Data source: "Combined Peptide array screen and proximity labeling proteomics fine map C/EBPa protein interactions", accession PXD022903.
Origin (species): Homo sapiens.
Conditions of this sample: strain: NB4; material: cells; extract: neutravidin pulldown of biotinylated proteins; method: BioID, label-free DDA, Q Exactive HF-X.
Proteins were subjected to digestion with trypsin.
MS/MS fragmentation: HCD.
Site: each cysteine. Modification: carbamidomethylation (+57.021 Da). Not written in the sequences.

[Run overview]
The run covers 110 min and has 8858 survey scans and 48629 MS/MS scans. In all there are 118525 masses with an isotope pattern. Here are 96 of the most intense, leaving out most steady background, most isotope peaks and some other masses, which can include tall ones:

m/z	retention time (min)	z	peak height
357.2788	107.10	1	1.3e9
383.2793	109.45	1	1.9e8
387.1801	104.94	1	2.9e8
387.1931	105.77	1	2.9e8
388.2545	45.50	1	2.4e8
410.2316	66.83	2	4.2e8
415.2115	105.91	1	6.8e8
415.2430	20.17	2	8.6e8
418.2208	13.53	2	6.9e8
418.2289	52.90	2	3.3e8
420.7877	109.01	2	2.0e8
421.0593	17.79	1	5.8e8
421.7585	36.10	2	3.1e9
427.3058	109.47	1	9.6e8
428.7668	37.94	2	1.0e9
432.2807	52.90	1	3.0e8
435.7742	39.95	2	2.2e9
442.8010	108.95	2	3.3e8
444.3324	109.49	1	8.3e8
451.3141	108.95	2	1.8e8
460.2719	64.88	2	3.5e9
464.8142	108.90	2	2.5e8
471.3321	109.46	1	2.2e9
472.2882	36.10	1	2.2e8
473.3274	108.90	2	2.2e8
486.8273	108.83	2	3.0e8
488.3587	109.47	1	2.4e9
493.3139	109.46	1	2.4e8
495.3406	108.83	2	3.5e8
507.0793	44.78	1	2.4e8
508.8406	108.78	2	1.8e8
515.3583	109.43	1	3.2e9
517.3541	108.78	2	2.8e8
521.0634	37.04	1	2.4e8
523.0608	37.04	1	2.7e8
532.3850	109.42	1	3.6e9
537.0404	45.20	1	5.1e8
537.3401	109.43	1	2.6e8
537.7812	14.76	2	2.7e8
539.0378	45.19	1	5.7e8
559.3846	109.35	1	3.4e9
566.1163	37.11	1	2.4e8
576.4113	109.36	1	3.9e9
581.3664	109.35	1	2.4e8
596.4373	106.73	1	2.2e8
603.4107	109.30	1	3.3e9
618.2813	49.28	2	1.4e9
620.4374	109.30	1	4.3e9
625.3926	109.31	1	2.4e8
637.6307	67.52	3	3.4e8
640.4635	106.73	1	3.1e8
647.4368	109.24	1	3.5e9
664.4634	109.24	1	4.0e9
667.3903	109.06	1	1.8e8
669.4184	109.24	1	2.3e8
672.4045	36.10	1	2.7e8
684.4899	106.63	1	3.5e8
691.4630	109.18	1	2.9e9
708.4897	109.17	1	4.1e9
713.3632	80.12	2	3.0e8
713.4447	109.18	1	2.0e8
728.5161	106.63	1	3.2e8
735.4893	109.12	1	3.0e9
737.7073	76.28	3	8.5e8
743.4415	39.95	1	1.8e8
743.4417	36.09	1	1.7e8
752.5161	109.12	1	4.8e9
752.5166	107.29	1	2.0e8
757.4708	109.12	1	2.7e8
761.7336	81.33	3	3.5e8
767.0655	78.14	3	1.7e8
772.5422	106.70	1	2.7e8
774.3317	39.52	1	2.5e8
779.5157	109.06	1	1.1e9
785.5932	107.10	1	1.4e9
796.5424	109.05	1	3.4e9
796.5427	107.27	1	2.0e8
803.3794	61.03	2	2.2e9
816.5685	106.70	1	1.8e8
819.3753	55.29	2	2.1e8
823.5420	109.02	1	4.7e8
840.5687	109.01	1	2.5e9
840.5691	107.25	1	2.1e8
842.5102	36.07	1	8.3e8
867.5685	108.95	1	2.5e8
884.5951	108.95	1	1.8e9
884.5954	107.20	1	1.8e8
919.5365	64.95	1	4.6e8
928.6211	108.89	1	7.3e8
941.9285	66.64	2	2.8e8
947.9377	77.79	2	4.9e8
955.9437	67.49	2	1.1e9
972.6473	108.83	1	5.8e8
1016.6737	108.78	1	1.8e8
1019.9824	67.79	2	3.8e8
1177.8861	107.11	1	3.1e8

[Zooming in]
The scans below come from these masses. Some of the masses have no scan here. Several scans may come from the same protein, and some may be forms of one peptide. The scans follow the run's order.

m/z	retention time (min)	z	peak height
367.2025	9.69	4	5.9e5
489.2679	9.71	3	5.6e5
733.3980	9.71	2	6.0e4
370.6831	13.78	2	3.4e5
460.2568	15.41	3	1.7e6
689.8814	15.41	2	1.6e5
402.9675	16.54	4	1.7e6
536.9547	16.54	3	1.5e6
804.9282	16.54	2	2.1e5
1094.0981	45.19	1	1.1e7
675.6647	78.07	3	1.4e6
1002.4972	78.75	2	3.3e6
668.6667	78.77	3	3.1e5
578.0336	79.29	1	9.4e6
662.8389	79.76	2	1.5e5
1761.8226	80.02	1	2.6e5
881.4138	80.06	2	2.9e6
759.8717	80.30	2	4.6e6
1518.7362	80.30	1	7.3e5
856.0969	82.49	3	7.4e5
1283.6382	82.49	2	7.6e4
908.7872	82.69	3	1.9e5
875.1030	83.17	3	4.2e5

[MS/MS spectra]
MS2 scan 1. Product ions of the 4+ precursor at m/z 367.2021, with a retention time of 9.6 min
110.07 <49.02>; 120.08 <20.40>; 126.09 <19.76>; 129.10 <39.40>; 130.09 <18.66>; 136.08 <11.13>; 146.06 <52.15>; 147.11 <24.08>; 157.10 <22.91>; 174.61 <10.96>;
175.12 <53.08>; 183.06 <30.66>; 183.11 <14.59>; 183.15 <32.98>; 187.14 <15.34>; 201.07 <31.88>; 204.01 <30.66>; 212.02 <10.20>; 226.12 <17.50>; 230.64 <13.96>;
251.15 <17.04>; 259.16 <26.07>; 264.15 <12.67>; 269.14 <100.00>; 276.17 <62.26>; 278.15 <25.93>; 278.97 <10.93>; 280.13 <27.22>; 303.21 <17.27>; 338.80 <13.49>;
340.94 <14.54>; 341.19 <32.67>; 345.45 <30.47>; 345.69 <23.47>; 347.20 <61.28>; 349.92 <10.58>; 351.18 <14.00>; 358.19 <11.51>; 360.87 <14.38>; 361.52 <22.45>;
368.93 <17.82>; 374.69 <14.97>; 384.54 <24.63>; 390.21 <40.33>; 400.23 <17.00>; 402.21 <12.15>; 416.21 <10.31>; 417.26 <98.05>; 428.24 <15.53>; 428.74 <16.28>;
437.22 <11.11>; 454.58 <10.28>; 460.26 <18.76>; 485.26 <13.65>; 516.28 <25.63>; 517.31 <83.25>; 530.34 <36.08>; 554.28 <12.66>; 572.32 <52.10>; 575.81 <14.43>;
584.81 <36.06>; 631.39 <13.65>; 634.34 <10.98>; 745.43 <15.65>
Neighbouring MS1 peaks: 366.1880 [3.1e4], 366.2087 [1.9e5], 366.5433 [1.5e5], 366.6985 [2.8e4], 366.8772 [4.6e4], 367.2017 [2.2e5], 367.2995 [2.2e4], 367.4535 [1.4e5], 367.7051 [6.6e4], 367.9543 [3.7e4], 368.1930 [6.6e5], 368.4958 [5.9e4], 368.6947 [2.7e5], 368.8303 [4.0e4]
Peptide candidates: {"SPLHGTQNTINKR": "99%"}
Source protein: Avidin (AVD, P02701, Gallus gallus), a common contaminant
Identified fragments:
mz,ion
110.07,H immonium
157.10,a2
175.12,y1
303.21,y2
345.45,y12⁴⁺
345.69,y12⁴⁺ 13C
390.21,y10³⁺
400.23,y3-NH3
417.26,y3
428.24,y7-H2O²⁺
428.74,y7-NH3²⁺
460.26,y12³⁺
516.28,y9²⁺
530.34,y4
575.81,y10-H2O²⁺
584.81,y10²⁺
631.39,y5
634.34,int PLHGTQ
745.43,y6

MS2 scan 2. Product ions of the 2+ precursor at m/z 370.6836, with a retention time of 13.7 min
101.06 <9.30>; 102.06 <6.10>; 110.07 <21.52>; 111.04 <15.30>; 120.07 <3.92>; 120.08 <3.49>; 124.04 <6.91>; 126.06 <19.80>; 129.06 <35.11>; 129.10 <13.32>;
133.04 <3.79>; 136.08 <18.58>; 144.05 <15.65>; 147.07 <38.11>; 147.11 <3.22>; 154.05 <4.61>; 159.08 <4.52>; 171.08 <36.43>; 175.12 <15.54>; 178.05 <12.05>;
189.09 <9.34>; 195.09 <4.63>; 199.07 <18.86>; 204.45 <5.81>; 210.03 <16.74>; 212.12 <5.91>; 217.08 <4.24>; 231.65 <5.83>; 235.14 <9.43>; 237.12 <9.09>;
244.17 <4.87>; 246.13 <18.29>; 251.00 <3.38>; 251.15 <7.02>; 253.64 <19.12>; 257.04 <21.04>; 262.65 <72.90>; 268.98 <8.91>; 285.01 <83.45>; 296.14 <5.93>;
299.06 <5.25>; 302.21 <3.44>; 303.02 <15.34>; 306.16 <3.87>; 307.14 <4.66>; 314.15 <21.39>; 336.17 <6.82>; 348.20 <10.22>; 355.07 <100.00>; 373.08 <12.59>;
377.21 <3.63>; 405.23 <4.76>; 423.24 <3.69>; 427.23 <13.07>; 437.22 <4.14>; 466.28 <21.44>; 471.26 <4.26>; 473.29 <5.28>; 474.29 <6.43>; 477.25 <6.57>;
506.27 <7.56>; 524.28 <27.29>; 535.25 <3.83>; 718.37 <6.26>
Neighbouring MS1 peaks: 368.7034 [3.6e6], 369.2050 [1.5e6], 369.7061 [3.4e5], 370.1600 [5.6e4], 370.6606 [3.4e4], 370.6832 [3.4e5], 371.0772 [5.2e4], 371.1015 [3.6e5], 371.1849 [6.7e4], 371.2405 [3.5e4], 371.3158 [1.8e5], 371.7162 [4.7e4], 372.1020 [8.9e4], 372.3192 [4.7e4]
Peptide candidates: {"ESPLHGT": "98%"}
Source protein: Avidin (AVD, P02701, Gallus gallus), a common contaminant
Identified fragments:
mz,ion
102.06,a1
110.07,H immonium
120.07,y1
159.08,y2-H2O
189.09,a2
199.07,b2-H2O
217.08,b2
253.64,y5-H2O²⁺
262.65,y5²⁺
296.14,y3-H2O
306.16,y6²⁺
314.15,y3
348.20,int PLH
405.23,int PLHG
427.23,y4
506.27,y5-H2O
524.28,y5

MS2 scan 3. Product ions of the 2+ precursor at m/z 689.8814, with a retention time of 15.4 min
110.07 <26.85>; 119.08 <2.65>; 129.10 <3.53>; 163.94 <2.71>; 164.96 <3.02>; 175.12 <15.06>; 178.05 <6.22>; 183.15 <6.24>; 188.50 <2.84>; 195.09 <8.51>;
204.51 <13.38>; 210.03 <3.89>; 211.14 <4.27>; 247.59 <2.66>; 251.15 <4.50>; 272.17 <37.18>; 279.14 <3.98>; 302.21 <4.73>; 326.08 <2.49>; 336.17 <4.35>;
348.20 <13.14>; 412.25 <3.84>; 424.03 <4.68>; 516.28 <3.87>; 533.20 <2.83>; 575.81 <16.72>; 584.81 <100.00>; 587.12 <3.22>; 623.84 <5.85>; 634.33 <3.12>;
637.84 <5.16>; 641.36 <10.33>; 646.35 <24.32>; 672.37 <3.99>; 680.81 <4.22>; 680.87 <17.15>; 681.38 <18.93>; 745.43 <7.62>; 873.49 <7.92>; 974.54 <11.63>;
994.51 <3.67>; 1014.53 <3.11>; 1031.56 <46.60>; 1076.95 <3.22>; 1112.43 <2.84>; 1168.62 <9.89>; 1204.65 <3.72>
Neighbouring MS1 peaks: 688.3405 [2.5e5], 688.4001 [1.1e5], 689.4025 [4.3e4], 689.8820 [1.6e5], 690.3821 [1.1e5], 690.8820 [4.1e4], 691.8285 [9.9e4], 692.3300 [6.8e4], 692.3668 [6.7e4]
Relative to scan 1, this peptide measures about 87.03 Da lighter. Recurring here: scan 1's y1, y6, y9²⁺ and y10²⁺.
Peptide candidates: {"PLHGTQNTINKR": "99%"}
Source protein: Avidin (AVD, P02701, Gallus gallus), a common contaminant
Identified fragments:
mz,ion
110.07,H immonium
175.12,y1
183.15,a2
195.09,int HG
211.14,b2
251.15,int LH
348.20,b3
516.28,y9²⁺
575.81,y10-H2O²⁺
584.81,y10²⁺
634.33,b6
641.36,y11²⁺
680.87,precursor-H2O²⁺
681.38,precursor-H2O²⁺ 13C
745.43,y6
873.49,y7
974.54,y8
1014.53,y9-NH3
1031.56,y9
1168.62,y10
1204.65,b11

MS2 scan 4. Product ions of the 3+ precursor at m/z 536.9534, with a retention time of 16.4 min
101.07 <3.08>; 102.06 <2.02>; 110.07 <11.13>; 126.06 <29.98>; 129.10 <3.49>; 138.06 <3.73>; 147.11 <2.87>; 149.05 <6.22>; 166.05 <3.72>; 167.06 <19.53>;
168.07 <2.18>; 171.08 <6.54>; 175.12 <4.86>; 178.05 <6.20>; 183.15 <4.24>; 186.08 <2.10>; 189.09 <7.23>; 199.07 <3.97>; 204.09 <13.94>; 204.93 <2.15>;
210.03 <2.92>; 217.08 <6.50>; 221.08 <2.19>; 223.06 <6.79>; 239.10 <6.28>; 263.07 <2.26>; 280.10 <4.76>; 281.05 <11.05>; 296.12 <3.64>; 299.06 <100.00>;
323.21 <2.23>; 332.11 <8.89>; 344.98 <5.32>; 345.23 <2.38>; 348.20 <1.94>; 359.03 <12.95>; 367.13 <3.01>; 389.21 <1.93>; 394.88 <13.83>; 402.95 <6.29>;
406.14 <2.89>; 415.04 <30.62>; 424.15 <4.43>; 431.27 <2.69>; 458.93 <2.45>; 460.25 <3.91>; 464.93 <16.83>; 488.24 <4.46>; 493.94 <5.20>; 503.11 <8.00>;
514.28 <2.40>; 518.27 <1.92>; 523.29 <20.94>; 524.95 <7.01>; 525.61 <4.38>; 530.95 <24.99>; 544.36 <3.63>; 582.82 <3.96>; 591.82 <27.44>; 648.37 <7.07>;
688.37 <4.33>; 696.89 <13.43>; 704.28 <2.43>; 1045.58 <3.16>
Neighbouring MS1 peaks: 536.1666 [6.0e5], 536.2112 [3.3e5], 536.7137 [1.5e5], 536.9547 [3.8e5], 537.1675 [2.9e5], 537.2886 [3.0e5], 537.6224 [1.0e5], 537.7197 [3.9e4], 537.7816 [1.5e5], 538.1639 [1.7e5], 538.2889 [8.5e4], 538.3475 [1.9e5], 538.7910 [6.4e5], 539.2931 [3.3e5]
Peptide candidates: {"ESPLHGTQNTINK[+14.0157]R": "85%", "other": "15%"}
Source protein: Avidin (AVD, P02701, Gallus gallus), a common contaminant
Identified fragments:
mz,ion
101.07,Q immonium
102.06,a1
110.07,H immonium
175.12,y1
189.09,a2
199.07,b2-H2O
217.08,b2
296.12,b3-H2O
323.21,y5²⁺
348.20,int PLH
431.27,y3
464.93,y12³⁺
493.94,y13³⁺
514.28,y9-H2O²⁺
523.29,y9²⁺
530.95,precursor-H2O³⁺
544.36,y4
582.82,y10-H2O²⁺
591.82,y10²⁺
648.37,y11²⁺
696.89,y12²⁺
1045.58,y9

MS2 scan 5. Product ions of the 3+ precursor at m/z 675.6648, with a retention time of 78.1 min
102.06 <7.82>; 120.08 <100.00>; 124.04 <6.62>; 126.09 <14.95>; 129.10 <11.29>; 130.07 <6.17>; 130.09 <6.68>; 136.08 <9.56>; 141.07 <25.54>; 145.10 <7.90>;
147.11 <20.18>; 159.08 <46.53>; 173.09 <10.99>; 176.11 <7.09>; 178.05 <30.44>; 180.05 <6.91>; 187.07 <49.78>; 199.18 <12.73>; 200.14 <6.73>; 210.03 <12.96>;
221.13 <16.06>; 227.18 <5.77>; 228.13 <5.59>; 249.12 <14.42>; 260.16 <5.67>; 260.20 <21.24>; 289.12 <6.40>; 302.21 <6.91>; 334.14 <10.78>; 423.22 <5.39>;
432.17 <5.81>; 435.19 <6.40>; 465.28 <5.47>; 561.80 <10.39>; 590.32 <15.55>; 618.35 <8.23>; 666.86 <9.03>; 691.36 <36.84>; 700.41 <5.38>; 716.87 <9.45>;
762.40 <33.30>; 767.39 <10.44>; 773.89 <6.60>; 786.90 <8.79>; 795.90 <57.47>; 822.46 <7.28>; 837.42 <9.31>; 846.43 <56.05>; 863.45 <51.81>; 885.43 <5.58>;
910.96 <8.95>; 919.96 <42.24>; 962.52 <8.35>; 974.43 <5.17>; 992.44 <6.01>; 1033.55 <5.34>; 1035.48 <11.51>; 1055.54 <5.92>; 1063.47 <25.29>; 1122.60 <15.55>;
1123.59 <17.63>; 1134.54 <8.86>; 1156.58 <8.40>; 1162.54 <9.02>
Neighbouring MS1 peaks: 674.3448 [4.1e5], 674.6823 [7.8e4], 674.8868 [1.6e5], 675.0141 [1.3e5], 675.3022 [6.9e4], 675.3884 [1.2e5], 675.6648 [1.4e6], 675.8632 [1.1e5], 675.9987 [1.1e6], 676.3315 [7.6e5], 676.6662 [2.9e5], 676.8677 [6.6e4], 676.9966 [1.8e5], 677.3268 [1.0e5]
Peptide candidates: none found

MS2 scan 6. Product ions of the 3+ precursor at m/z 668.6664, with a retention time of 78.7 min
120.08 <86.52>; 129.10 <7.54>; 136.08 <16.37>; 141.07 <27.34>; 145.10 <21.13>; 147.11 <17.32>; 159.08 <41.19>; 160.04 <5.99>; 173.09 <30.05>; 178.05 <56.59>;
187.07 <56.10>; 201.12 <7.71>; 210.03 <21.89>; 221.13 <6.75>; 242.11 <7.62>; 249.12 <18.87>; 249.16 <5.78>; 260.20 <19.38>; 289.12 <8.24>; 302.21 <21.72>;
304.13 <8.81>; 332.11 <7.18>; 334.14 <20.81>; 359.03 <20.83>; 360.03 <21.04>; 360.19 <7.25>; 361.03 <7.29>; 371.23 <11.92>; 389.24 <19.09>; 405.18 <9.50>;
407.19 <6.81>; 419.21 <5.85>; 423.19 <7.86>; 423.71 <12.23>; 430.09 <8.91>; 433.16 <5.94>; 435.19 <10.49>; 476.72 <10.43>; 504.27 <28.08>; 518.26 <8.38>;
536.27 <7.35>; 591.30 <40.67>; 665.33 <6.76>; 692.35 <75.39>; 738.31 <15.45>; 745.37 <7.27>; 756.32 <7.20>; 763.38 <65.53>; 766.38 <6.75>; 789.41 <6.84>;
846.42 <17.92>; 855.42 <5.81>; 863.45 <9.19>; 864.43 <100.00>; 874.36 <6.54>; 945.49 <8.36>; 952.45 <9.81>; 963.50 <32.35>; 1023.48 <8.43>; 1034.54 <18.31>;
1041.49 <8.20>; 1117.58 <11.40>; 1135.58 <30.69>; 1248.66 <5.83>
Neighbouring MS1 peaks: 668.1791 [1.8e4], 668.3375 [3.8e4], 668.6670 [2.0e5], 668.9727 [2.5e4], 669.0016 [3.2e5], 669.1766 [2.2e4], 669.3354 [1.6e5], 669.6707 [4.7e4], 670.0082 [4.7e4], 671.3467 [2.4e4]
Peptide candidates: {"GEFTGTYITAVTATSN[+0.9840]EIK": "99%"}
Source protein: Avidin (AVD, P02701, Gallus gallus), a common contaminant
Identified fragments:
mz,ion
120.08,F immonium
129.10,y1-H2O
136.08,Y immonium
145.10,int TA-CO
147.11,y1
159.08,a2
173.09,int TA
187.07,b2
201.12,int VT
221.13,int FT-CO
249.12,int FT
260.20,y2
332.11,int SN[+0.9840]E
334.14,b3
371.23,y3-H2O
389.24,y3
407.19,a4
423.19,int TGTY
423.71,y8-H2O²⁺
433.16,int TSN[+0.9840]E
435.19,b4
504.27,y4
591.30,y5
692.35,y6
738.31,b7-H2O
745.37,y7-H2O
756.32,b7
763.38,y7
846.42,y8-H2O
864.43,y8
945.49,y9-H2O
952.45,b9-H2O
963.50,y9
1023.48,b10-H2O
1034.54,y10
1041.49,b10
1117.58,y11-H2O
1135.58,y11
1248.66,y12

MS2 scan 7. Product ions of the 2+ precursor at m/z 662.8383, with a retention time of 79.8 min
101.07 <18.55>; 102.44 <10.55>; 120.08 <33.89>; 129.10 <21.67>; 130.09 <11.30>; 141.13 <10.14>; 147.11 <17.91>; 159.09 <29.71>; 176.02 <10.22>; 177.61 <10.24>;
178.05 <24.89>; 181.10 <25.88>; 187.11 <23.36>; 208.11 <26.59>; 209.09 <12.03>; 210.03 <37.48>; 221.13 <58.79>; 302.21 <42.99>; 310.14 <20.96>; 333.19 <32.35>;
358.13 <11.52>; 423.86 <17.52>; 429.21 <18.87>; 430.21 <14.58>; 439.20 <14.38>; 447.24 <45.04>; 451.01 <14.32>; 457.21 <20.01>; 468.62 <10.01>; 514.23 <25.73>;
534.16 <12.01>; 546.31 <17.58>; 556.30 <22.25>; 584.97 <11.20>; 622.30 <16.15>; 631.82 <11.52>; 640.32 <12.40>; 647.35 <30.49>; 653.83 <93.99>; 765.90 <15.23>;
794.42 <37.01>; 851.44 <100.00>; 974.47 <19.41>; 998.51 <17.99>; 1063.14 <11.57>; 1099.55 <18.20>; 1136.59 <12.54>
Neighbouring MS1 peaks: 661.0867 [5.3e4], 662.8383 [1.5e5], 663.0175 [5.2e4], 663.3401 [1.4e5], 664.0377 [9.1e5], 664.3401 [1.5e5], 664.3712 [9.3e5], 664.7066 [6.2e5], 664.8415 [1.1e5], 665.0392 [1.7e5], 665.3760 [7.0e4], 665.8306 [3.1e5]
Peptide candidates: {"QPTFGFTVNWK": "99%"}
Source protein: Avidin (AVD, P02701, Gallus gallus), a common contaminant
Identified fragments:
mz,ion
101.07,a1
120.08,F immonium
129.10,y1-H2O
130.09,y1-NH3
147.11,y1
159.09,W immonium
208.11,b2-H2O
209.09,b2-NH3
310.14,b3-NH3
333.19,y2
430.21,y3-NH3
447.24,y3
457.21,b4-NH3
514.23,b5-NH3
546.31,y4
647.35,y5
653.83,precursor-H2O²⁺
794.42,y6
851.44,y7
974.47,b9-H2O
998.51,y8
1099.55,y9

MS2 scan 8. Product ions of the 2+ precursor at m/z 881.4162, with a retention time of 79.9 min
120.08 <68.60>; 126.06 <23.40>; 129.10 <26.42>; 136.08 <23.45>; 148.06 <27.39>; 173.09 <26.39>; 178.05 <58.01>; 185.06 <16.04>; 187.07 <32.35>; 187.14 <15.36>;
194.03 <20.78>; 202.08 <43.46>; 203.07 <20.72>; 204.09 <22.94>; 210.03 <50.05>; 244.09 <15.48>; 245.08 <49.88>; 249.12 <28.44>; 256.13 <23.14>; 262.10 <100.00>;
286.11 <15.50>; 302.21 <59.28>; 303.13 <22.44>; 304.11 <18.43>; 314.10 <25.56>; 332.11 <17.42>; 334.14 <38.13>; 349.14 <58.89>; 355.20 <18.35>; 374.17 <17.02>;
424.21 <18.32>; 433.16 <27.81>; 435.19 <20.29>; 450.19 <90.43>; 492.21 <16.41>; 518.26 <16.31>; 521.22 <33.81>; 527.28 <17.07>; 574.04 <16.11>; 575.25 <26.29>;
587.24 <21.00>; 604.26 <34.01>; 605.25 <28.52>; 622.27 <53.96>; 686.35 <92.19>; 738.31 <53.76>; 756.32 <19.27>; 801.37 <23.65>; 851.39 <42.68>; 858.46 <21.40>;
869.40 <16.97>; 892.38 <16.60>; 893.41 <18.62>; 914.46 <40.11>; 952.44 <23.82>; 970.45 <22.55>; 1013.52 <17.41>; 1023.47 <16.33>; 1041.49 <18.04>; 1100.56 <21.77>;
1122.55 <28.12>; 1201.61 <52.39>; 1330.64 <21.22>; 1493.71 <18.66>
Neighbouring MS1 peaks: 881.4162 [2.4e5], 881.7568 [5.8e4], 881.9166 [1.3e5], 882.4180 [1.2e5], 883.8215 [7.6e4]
Against scan 6, this peptide measures about 242.16 Da lighter. The peaks in common include scan 6's b2, b3, b4, b7 and b10. Moved by the same mass: that scan's y4 to 262.10 (y2 here), y5 to 349.14 (y3 here), y6 to 450.19 (y4 here), y7 to 521.22 (y5 here), y8 to 622.27 (y6 here).
Peptide candidates: {"GEFTGTYITAVTATSNE": "99%"}
Source protein: Avidin (AVD, P02701, Gallus gallus), a common contaminant
Identified fragments:
mz,ion
120.08,F immonium
136.08,Y immonium
148.06,y1
173.09,int TA
187.07,b2
202.08,int SN
244.09,y2-H2O
245.08,y2-NH3
249.12,int FT
262.10,y2
303.13,int TSN
332.11,y3-NH3
334.14,b3
349.14,y3
374.17,int ATSN
433.16,y4-NH3
435.19,b4
450.19,y4
492.21,b5
521.22,y5
575.25,b6-H2O
604.26,y6-H2O
605.25,y6-NH3
622.27,y6
738.31,b7-H2O
756.32,b7
851.39,b8-H2O
869.40,b8
952.44,b9-H2O
970.45,b9
1023.47,b10-H2O
1041.49,b10
1122.55,b11-H2O

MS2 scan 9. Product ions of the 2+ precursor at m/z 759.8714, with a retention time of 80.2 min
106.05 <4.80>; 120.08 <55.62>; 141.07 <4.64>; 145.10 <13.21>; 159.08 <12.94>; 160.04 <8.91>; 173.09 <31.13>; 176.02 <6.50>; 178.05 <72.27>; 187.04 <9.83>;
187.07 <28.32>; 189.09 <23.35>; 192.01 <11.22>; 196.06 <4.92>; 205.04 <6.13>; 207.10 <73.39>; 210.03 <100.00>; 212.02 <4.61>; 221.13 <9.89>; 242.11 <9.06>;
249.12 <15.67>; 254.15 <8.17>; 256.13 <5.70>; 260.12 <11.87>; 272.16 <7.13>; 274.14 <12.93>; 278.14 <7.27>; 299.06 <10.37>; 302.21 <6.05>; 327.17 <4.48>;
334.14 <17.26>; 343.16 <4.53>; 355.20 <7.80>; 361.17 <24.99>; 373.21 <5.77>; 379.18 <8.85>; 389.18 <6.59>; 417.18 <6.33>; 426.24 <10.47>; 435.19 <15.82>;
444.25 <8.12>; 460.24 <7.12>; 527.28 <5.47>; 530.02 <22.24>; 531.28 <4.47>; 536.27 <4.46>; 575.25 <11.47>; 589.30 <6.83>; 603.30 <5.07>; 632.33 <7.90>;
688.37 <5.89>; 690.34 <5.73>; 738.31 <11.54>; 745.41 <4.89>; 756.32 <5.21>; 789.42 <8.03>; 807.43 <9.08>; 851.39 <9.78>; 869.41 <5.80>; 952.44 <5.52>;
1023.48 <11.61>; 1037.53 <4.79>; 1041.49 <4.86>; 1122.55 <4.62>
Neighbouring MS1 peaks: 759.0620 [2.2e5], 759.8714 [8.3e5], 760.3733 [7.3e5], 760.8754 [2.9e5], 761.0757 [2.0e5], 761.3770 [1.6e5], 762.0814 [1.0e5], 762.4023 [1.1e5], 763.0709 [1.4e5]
Against scan 8, the neutral mass is about 243.09 Da lighter. Shared peaks include that scan's b2, b3, b4, b7, b8 and b10. Moved by the same mass: that scan's y3 to 106.05 (y1 here), y4 to 207.10 (y2 here), y5 to 278.14 (y3 here), y6 to 379.18 (y4 here).
Peptide candidates: {"GEFTGTYITAVTATS": "99%"}
Source protein: Avidin (AVD, P02701, Gallus gallus), a common contaminant
Identified fragments:
mz,ion
106.05,y1
120.08,F immonium
145.10,int TA-CO
159.08,a2
173.09,int TA
187.07,b2
189.09,y2-H2O
207.10,y2
221.13,int FT-CO
249.12,int FT
254.15,int TAV-H2O
256.13,int TAT-H2O
260.12,y3-H2O
272.16,int TAV
274.14,int TAT
278.14,y3
334.14,b3
361.17,y4-H2O
373.21,int TAVT
379.18,y4
417.18,b4-H2O
435.19,b4
460.24,y5-H2O
531.28,y6-H2O
575.25,b6-H2O
632.33,y7-H2O
738.31,b7-H2O
745.41,y8-H2O
756.32,b7
851.39,b8-H2O
869.41,b8
952.44,b9-H2O
1023.48,b10-H2O
1041.49,b10
1122.55,b11-H2O

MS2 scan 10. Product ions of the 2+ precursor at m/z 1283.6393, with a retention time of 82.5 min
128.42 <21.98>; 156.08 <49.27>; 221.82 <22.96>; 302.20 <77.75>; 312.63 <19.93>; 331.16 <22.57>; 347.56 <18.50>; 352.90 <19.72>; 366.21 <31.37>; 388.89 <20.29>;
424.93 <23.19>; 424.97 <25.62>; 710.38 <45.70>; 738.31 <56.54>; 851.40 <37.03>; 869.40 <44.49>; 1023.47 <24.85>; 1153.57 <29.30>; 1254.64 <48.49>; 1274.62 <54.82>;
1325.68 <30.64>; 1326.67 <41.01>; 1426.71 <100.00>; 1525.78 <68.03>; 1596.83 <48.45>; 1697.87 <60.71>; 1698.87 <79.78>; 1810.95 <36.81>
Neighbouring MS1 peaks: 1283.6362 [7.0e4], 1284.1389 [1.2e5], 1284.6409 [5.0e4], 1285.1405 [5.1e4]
Relative to scan 8, the neutral mass is about 804.45 Da heavier. Recurring here: that scan's b8. Shifted by that mass: that scan's y3 to 1153.57 (y10 here), y4 to 1254.64 (y11 here), y5 to 1325.68 (y12 here), y6 to 1426.71 (y13 here).
Peptide candidates: {"GEFTGTYITAVTATSNEIKESPLH": "90%"}
Source protein: Avidin (AVD, P02701, Gallus gallus), a common contaminant
Identified fragments:
mz,ion
156.08,y1
366.21,y3
710.38,y6
738.31,b7-H2O
851.40,b8-H2O
869.40,b8
1023.47,b10-H2O
1153.57,y10
1254.64,y11
1274.62,precursor-H2O²⁺
1325.68,y12
1426.71,y13
1525.78,y14
1596.83,y15
1697.87,y16
1698.87,y16 13C
1810.95,y17

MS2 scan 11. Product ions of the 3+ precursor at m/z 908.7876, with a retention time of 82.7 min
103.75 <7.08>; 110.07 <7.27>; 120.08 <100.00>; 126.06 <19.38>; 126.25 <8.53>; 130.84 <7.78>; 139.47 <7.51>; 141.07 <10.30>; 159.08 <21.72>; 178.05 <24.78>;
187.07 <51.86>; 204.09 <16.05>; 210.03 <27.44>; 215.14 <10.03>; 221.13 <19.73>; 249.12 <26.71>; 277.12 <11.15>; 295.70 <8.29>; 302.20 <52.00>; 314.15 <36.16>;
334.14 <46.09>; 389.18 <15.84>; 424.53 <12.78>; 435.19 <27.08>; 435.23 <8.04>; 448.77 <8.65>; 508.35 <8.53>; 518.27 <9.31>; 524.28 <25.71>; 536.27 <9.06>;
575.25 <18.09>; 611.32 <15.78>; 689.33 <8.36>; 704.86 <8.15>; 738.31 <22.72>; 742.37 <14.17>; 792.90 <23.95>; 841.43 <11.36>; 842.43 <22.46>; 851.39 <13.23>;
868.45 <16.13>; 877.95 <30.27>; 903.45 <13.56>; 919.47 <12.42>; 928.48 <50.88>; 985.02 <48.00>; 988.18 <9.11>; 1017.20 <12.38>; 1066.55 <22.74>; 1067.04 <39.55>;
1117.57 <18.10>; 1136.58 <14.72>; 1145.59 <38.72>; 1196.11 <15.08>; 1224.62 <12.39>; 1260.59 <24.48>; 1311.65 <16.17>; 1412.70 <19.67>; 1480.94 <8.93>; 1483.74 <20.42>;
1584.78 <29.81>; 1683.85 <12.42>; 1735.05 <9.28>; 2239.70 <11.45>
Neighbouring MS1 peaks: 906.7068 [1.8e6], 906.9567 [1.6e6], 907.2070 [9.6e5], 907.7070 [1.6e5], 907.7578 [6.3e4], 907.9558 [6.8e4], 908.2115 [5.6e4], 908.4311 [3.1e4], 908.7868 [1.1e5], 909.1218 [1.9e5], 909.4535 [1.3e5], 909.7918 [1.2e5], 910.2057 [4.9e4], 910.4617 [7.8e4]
Against scan 10, this peptide measures about 158.08 Da heavier. Moved by the same mass: scan 10's y1 to 314.15 (y3 here), y3 to 524.28 (y5 here), y6 to 868.45 (y8 here), y10 to 1311.65 (y12 here), y11 to 1412.70 (y13 here).
Peptide candidates: {"GEFTGTYITAVTATSNEIKESPLHGT": "99%"}
Source protein: Avidin (AVD, P02701, Gallus gallus), a common contaminant
Identified fragments:
mz,ion
110.07,H immonium
120.08,F immonium
159.08,a2
187.07,b2
215.14,int IT
221.13,int FT-CO
249.12,int FT
277.12,int EF
314.15,y3
334.14,b3
435.19,b4
524.28,y5
575.25,b6-H2O
611.32,y6
738.31,b7-H2O
742.37,y14²⁺
792.90,y15²⁺
842.43,y16²⁺
851.39,b8-H2O
868.45,y8
877.95,y17²⁺
919.47,y18-H2O²⁺
928.48,y18²⁺
985.02,y19²⁺
1066.55,y20²⁺
1067.04,y20²⁺ 13C
1136.58,y22-H2O²⁺
1145.59,y22²⁺
1196.11,y23²⁺
1224.62,y11
1311.65,y12
1412.70,y13
1483.74,y14
1584.78,y15
1683.85,y16

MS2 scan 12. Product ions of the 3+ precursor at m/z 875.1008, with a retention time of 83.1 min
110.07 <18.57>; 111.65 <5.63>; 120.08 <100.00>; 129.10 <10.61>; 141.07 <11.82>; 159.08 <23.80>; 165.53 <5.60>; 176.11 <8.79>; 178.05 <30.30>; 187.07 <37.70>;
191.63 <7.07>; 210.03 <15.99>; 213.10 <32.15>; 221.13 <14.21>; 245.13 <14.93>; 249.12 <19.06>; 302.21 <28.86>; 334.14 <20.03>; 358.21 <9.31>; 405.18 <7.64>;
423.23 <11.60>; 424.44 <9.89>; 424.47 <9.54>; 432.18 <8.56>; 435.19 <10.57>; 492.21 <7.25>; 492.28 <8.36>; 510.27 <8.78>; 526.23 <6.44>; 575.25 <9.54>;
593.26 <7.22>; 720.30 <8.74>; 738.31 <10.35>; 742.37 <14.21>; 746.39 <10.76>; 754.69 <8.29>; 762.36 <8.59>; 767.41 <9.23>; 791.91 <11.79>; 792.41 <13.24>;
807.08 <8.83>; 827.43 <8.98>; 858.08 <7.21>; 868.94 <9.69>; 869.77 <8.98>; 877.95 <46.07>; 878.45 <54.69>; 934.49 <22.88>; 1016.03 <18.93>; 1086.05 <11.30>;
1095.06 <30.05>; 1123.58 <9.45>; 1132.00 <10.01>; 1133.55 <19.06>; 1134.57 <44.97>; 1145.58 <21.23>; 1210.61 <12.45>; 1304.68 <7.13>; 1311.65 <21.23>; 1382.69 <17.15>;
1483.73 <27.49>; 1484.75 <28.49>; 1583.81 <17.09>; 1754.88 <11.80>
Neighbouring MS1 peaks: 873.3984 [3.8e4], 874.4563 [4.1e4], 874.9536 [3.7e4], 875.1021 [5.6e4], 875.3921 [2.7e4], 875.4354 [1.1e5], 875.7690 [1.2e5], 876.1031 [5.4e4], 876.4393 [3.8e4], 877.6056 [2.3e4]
Compared with scan 10, the neutral mass is about 57.02 Da heavier. Moved by the same mass: scan 10's y1 to 213.10 (y2 here), y3 to 423.23 (y4 here), y6 to 767.41 (y7 here), y10 to 1210.61 (y11 here), y11 to 1311.65 (y12 here).
Peptide candidates: {"GEFTGTYITAVTATSNEIKESPLHG": "99%"}
Source protein: Avidin (AVD, P02701, Gallus gallus), a common contaminant
Identified fragments:
mz,ion
110.07,H immonium
120.08,F immonium
159.08,a2
187.07,b2
213.10,y2
221.13,int FT-CO
249.12,int FT
334.14,b3
423.23,y4
435.19,b4
492.21,b5
510.27,y5
575.25,b6-H2O
593.26,b6
738.31,b7-H2O
742.37,y14²⁺
767.41,y7
791.91,y15²⁺
792.41,y15²⁺ 13C
827.43,y16²⁺
868.94,y17-H2O²⁺
877.95,y17²⁺
878.45,y17²⁺ 13C
934.49,y18²⁺
1016.03,y19²⁺
1086.05,y21-H2O²⁺
1095.06,y21²⁺
1123.58,y10
1145.58,y22²⁺
1210.61,y11
1311.65,y12
1382.69,y13
1483.73,y14
1484.75,y14 13C
1754.88,y17

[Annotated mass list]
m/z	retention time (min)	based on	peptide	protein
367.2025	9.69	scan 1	SPLHGTQNTINKR	AVD of Gallus gallus, a contaminant
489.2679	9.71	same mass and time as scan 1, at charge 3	SPLHGTQNTINKR	AVD of Gallus gallus, a contaminant
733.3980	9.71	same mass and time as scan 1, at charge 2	SPLHGTQNTINKR	AVD of Gallus gallus, a contaminant
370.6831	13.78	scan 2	ESPLHGT	AVD of Gallus gallus, a contaminant
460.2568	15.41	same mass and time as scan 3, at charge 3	PLHGTQNTINKR	AVD of Gallus gallus, a contaminant
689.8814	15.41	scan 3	PLHGTQNTINKR	AVD of Gallus gallus, a contaminant
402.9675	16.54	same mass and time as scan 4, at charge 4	ESPLHGTQNTINK[+14.0157]R	AVD of Gallus gallus, a contaminant
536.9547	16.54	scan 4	ESPLHGTQNTINK[+14.0157]R	AVD of Gallus gallus, a contaminant
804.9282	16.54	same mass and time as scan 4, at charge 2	ESPLHGTQNTINK[+14.0157]R	AVD of Gallus gallus, a contaminant
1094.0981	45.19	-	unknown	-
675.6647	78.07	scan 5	unknown	-
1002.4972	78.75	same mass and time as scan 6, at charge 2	GEFTGTYITAVTATSN[+0.9840]EIK	AVD of Gallus gallus, a contaminant
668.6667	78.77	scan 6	GEFTGTYITAVTATSN[+0.9840]EIK	AVD of Gallus gallus, a contaminant
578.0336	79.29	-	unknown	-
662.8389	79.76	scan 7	QPTFGFTVNWK	AVD of Gallus gallus, a contaminant
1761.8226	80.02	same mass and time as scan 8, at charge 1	GEFTGTYITAVTATSNE	AVD of Gallus gallus, a contaminant
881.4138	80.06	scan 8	GEFTGTYITAVTATSNE	AVD of Gallus gallus, a contaminant
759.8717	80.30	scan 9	GEFTGTYITAVTATS	AVD of Gallus gallus, a contaminant
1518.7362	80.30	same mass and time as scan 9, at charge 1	GEFTGTYITAVTATS	AVD of Gallus gallus, a contaminant
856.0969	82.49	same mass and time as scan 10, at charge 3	GEFTGTYITAVTATSNEIKESPLH	AVD of Gallus gallus, a contaminant
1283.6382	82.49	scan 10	GEFTGTYITAVTATSNEIKESPLH	AVD of Gallus gallus, a contaminant
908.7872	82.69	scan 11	GEFTGTYITAVTATSNEIKESPLHGT	AVD of Gallus gallus, a contaminant
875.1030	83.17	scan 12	GEFTGTYITAVTATSNEIKESPLHG	AVD of Gallus gallus, a contaminant

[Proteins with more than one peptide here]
- Scans 1, 2, 3, 4, 6, 7, 8, 9, 10, 11 and 12: 11 peptides of Avidin (AVD, P02701, Gallus gallus), a common contaminant. These scans cover residues 51-83 and 85-95 of its 152 residues.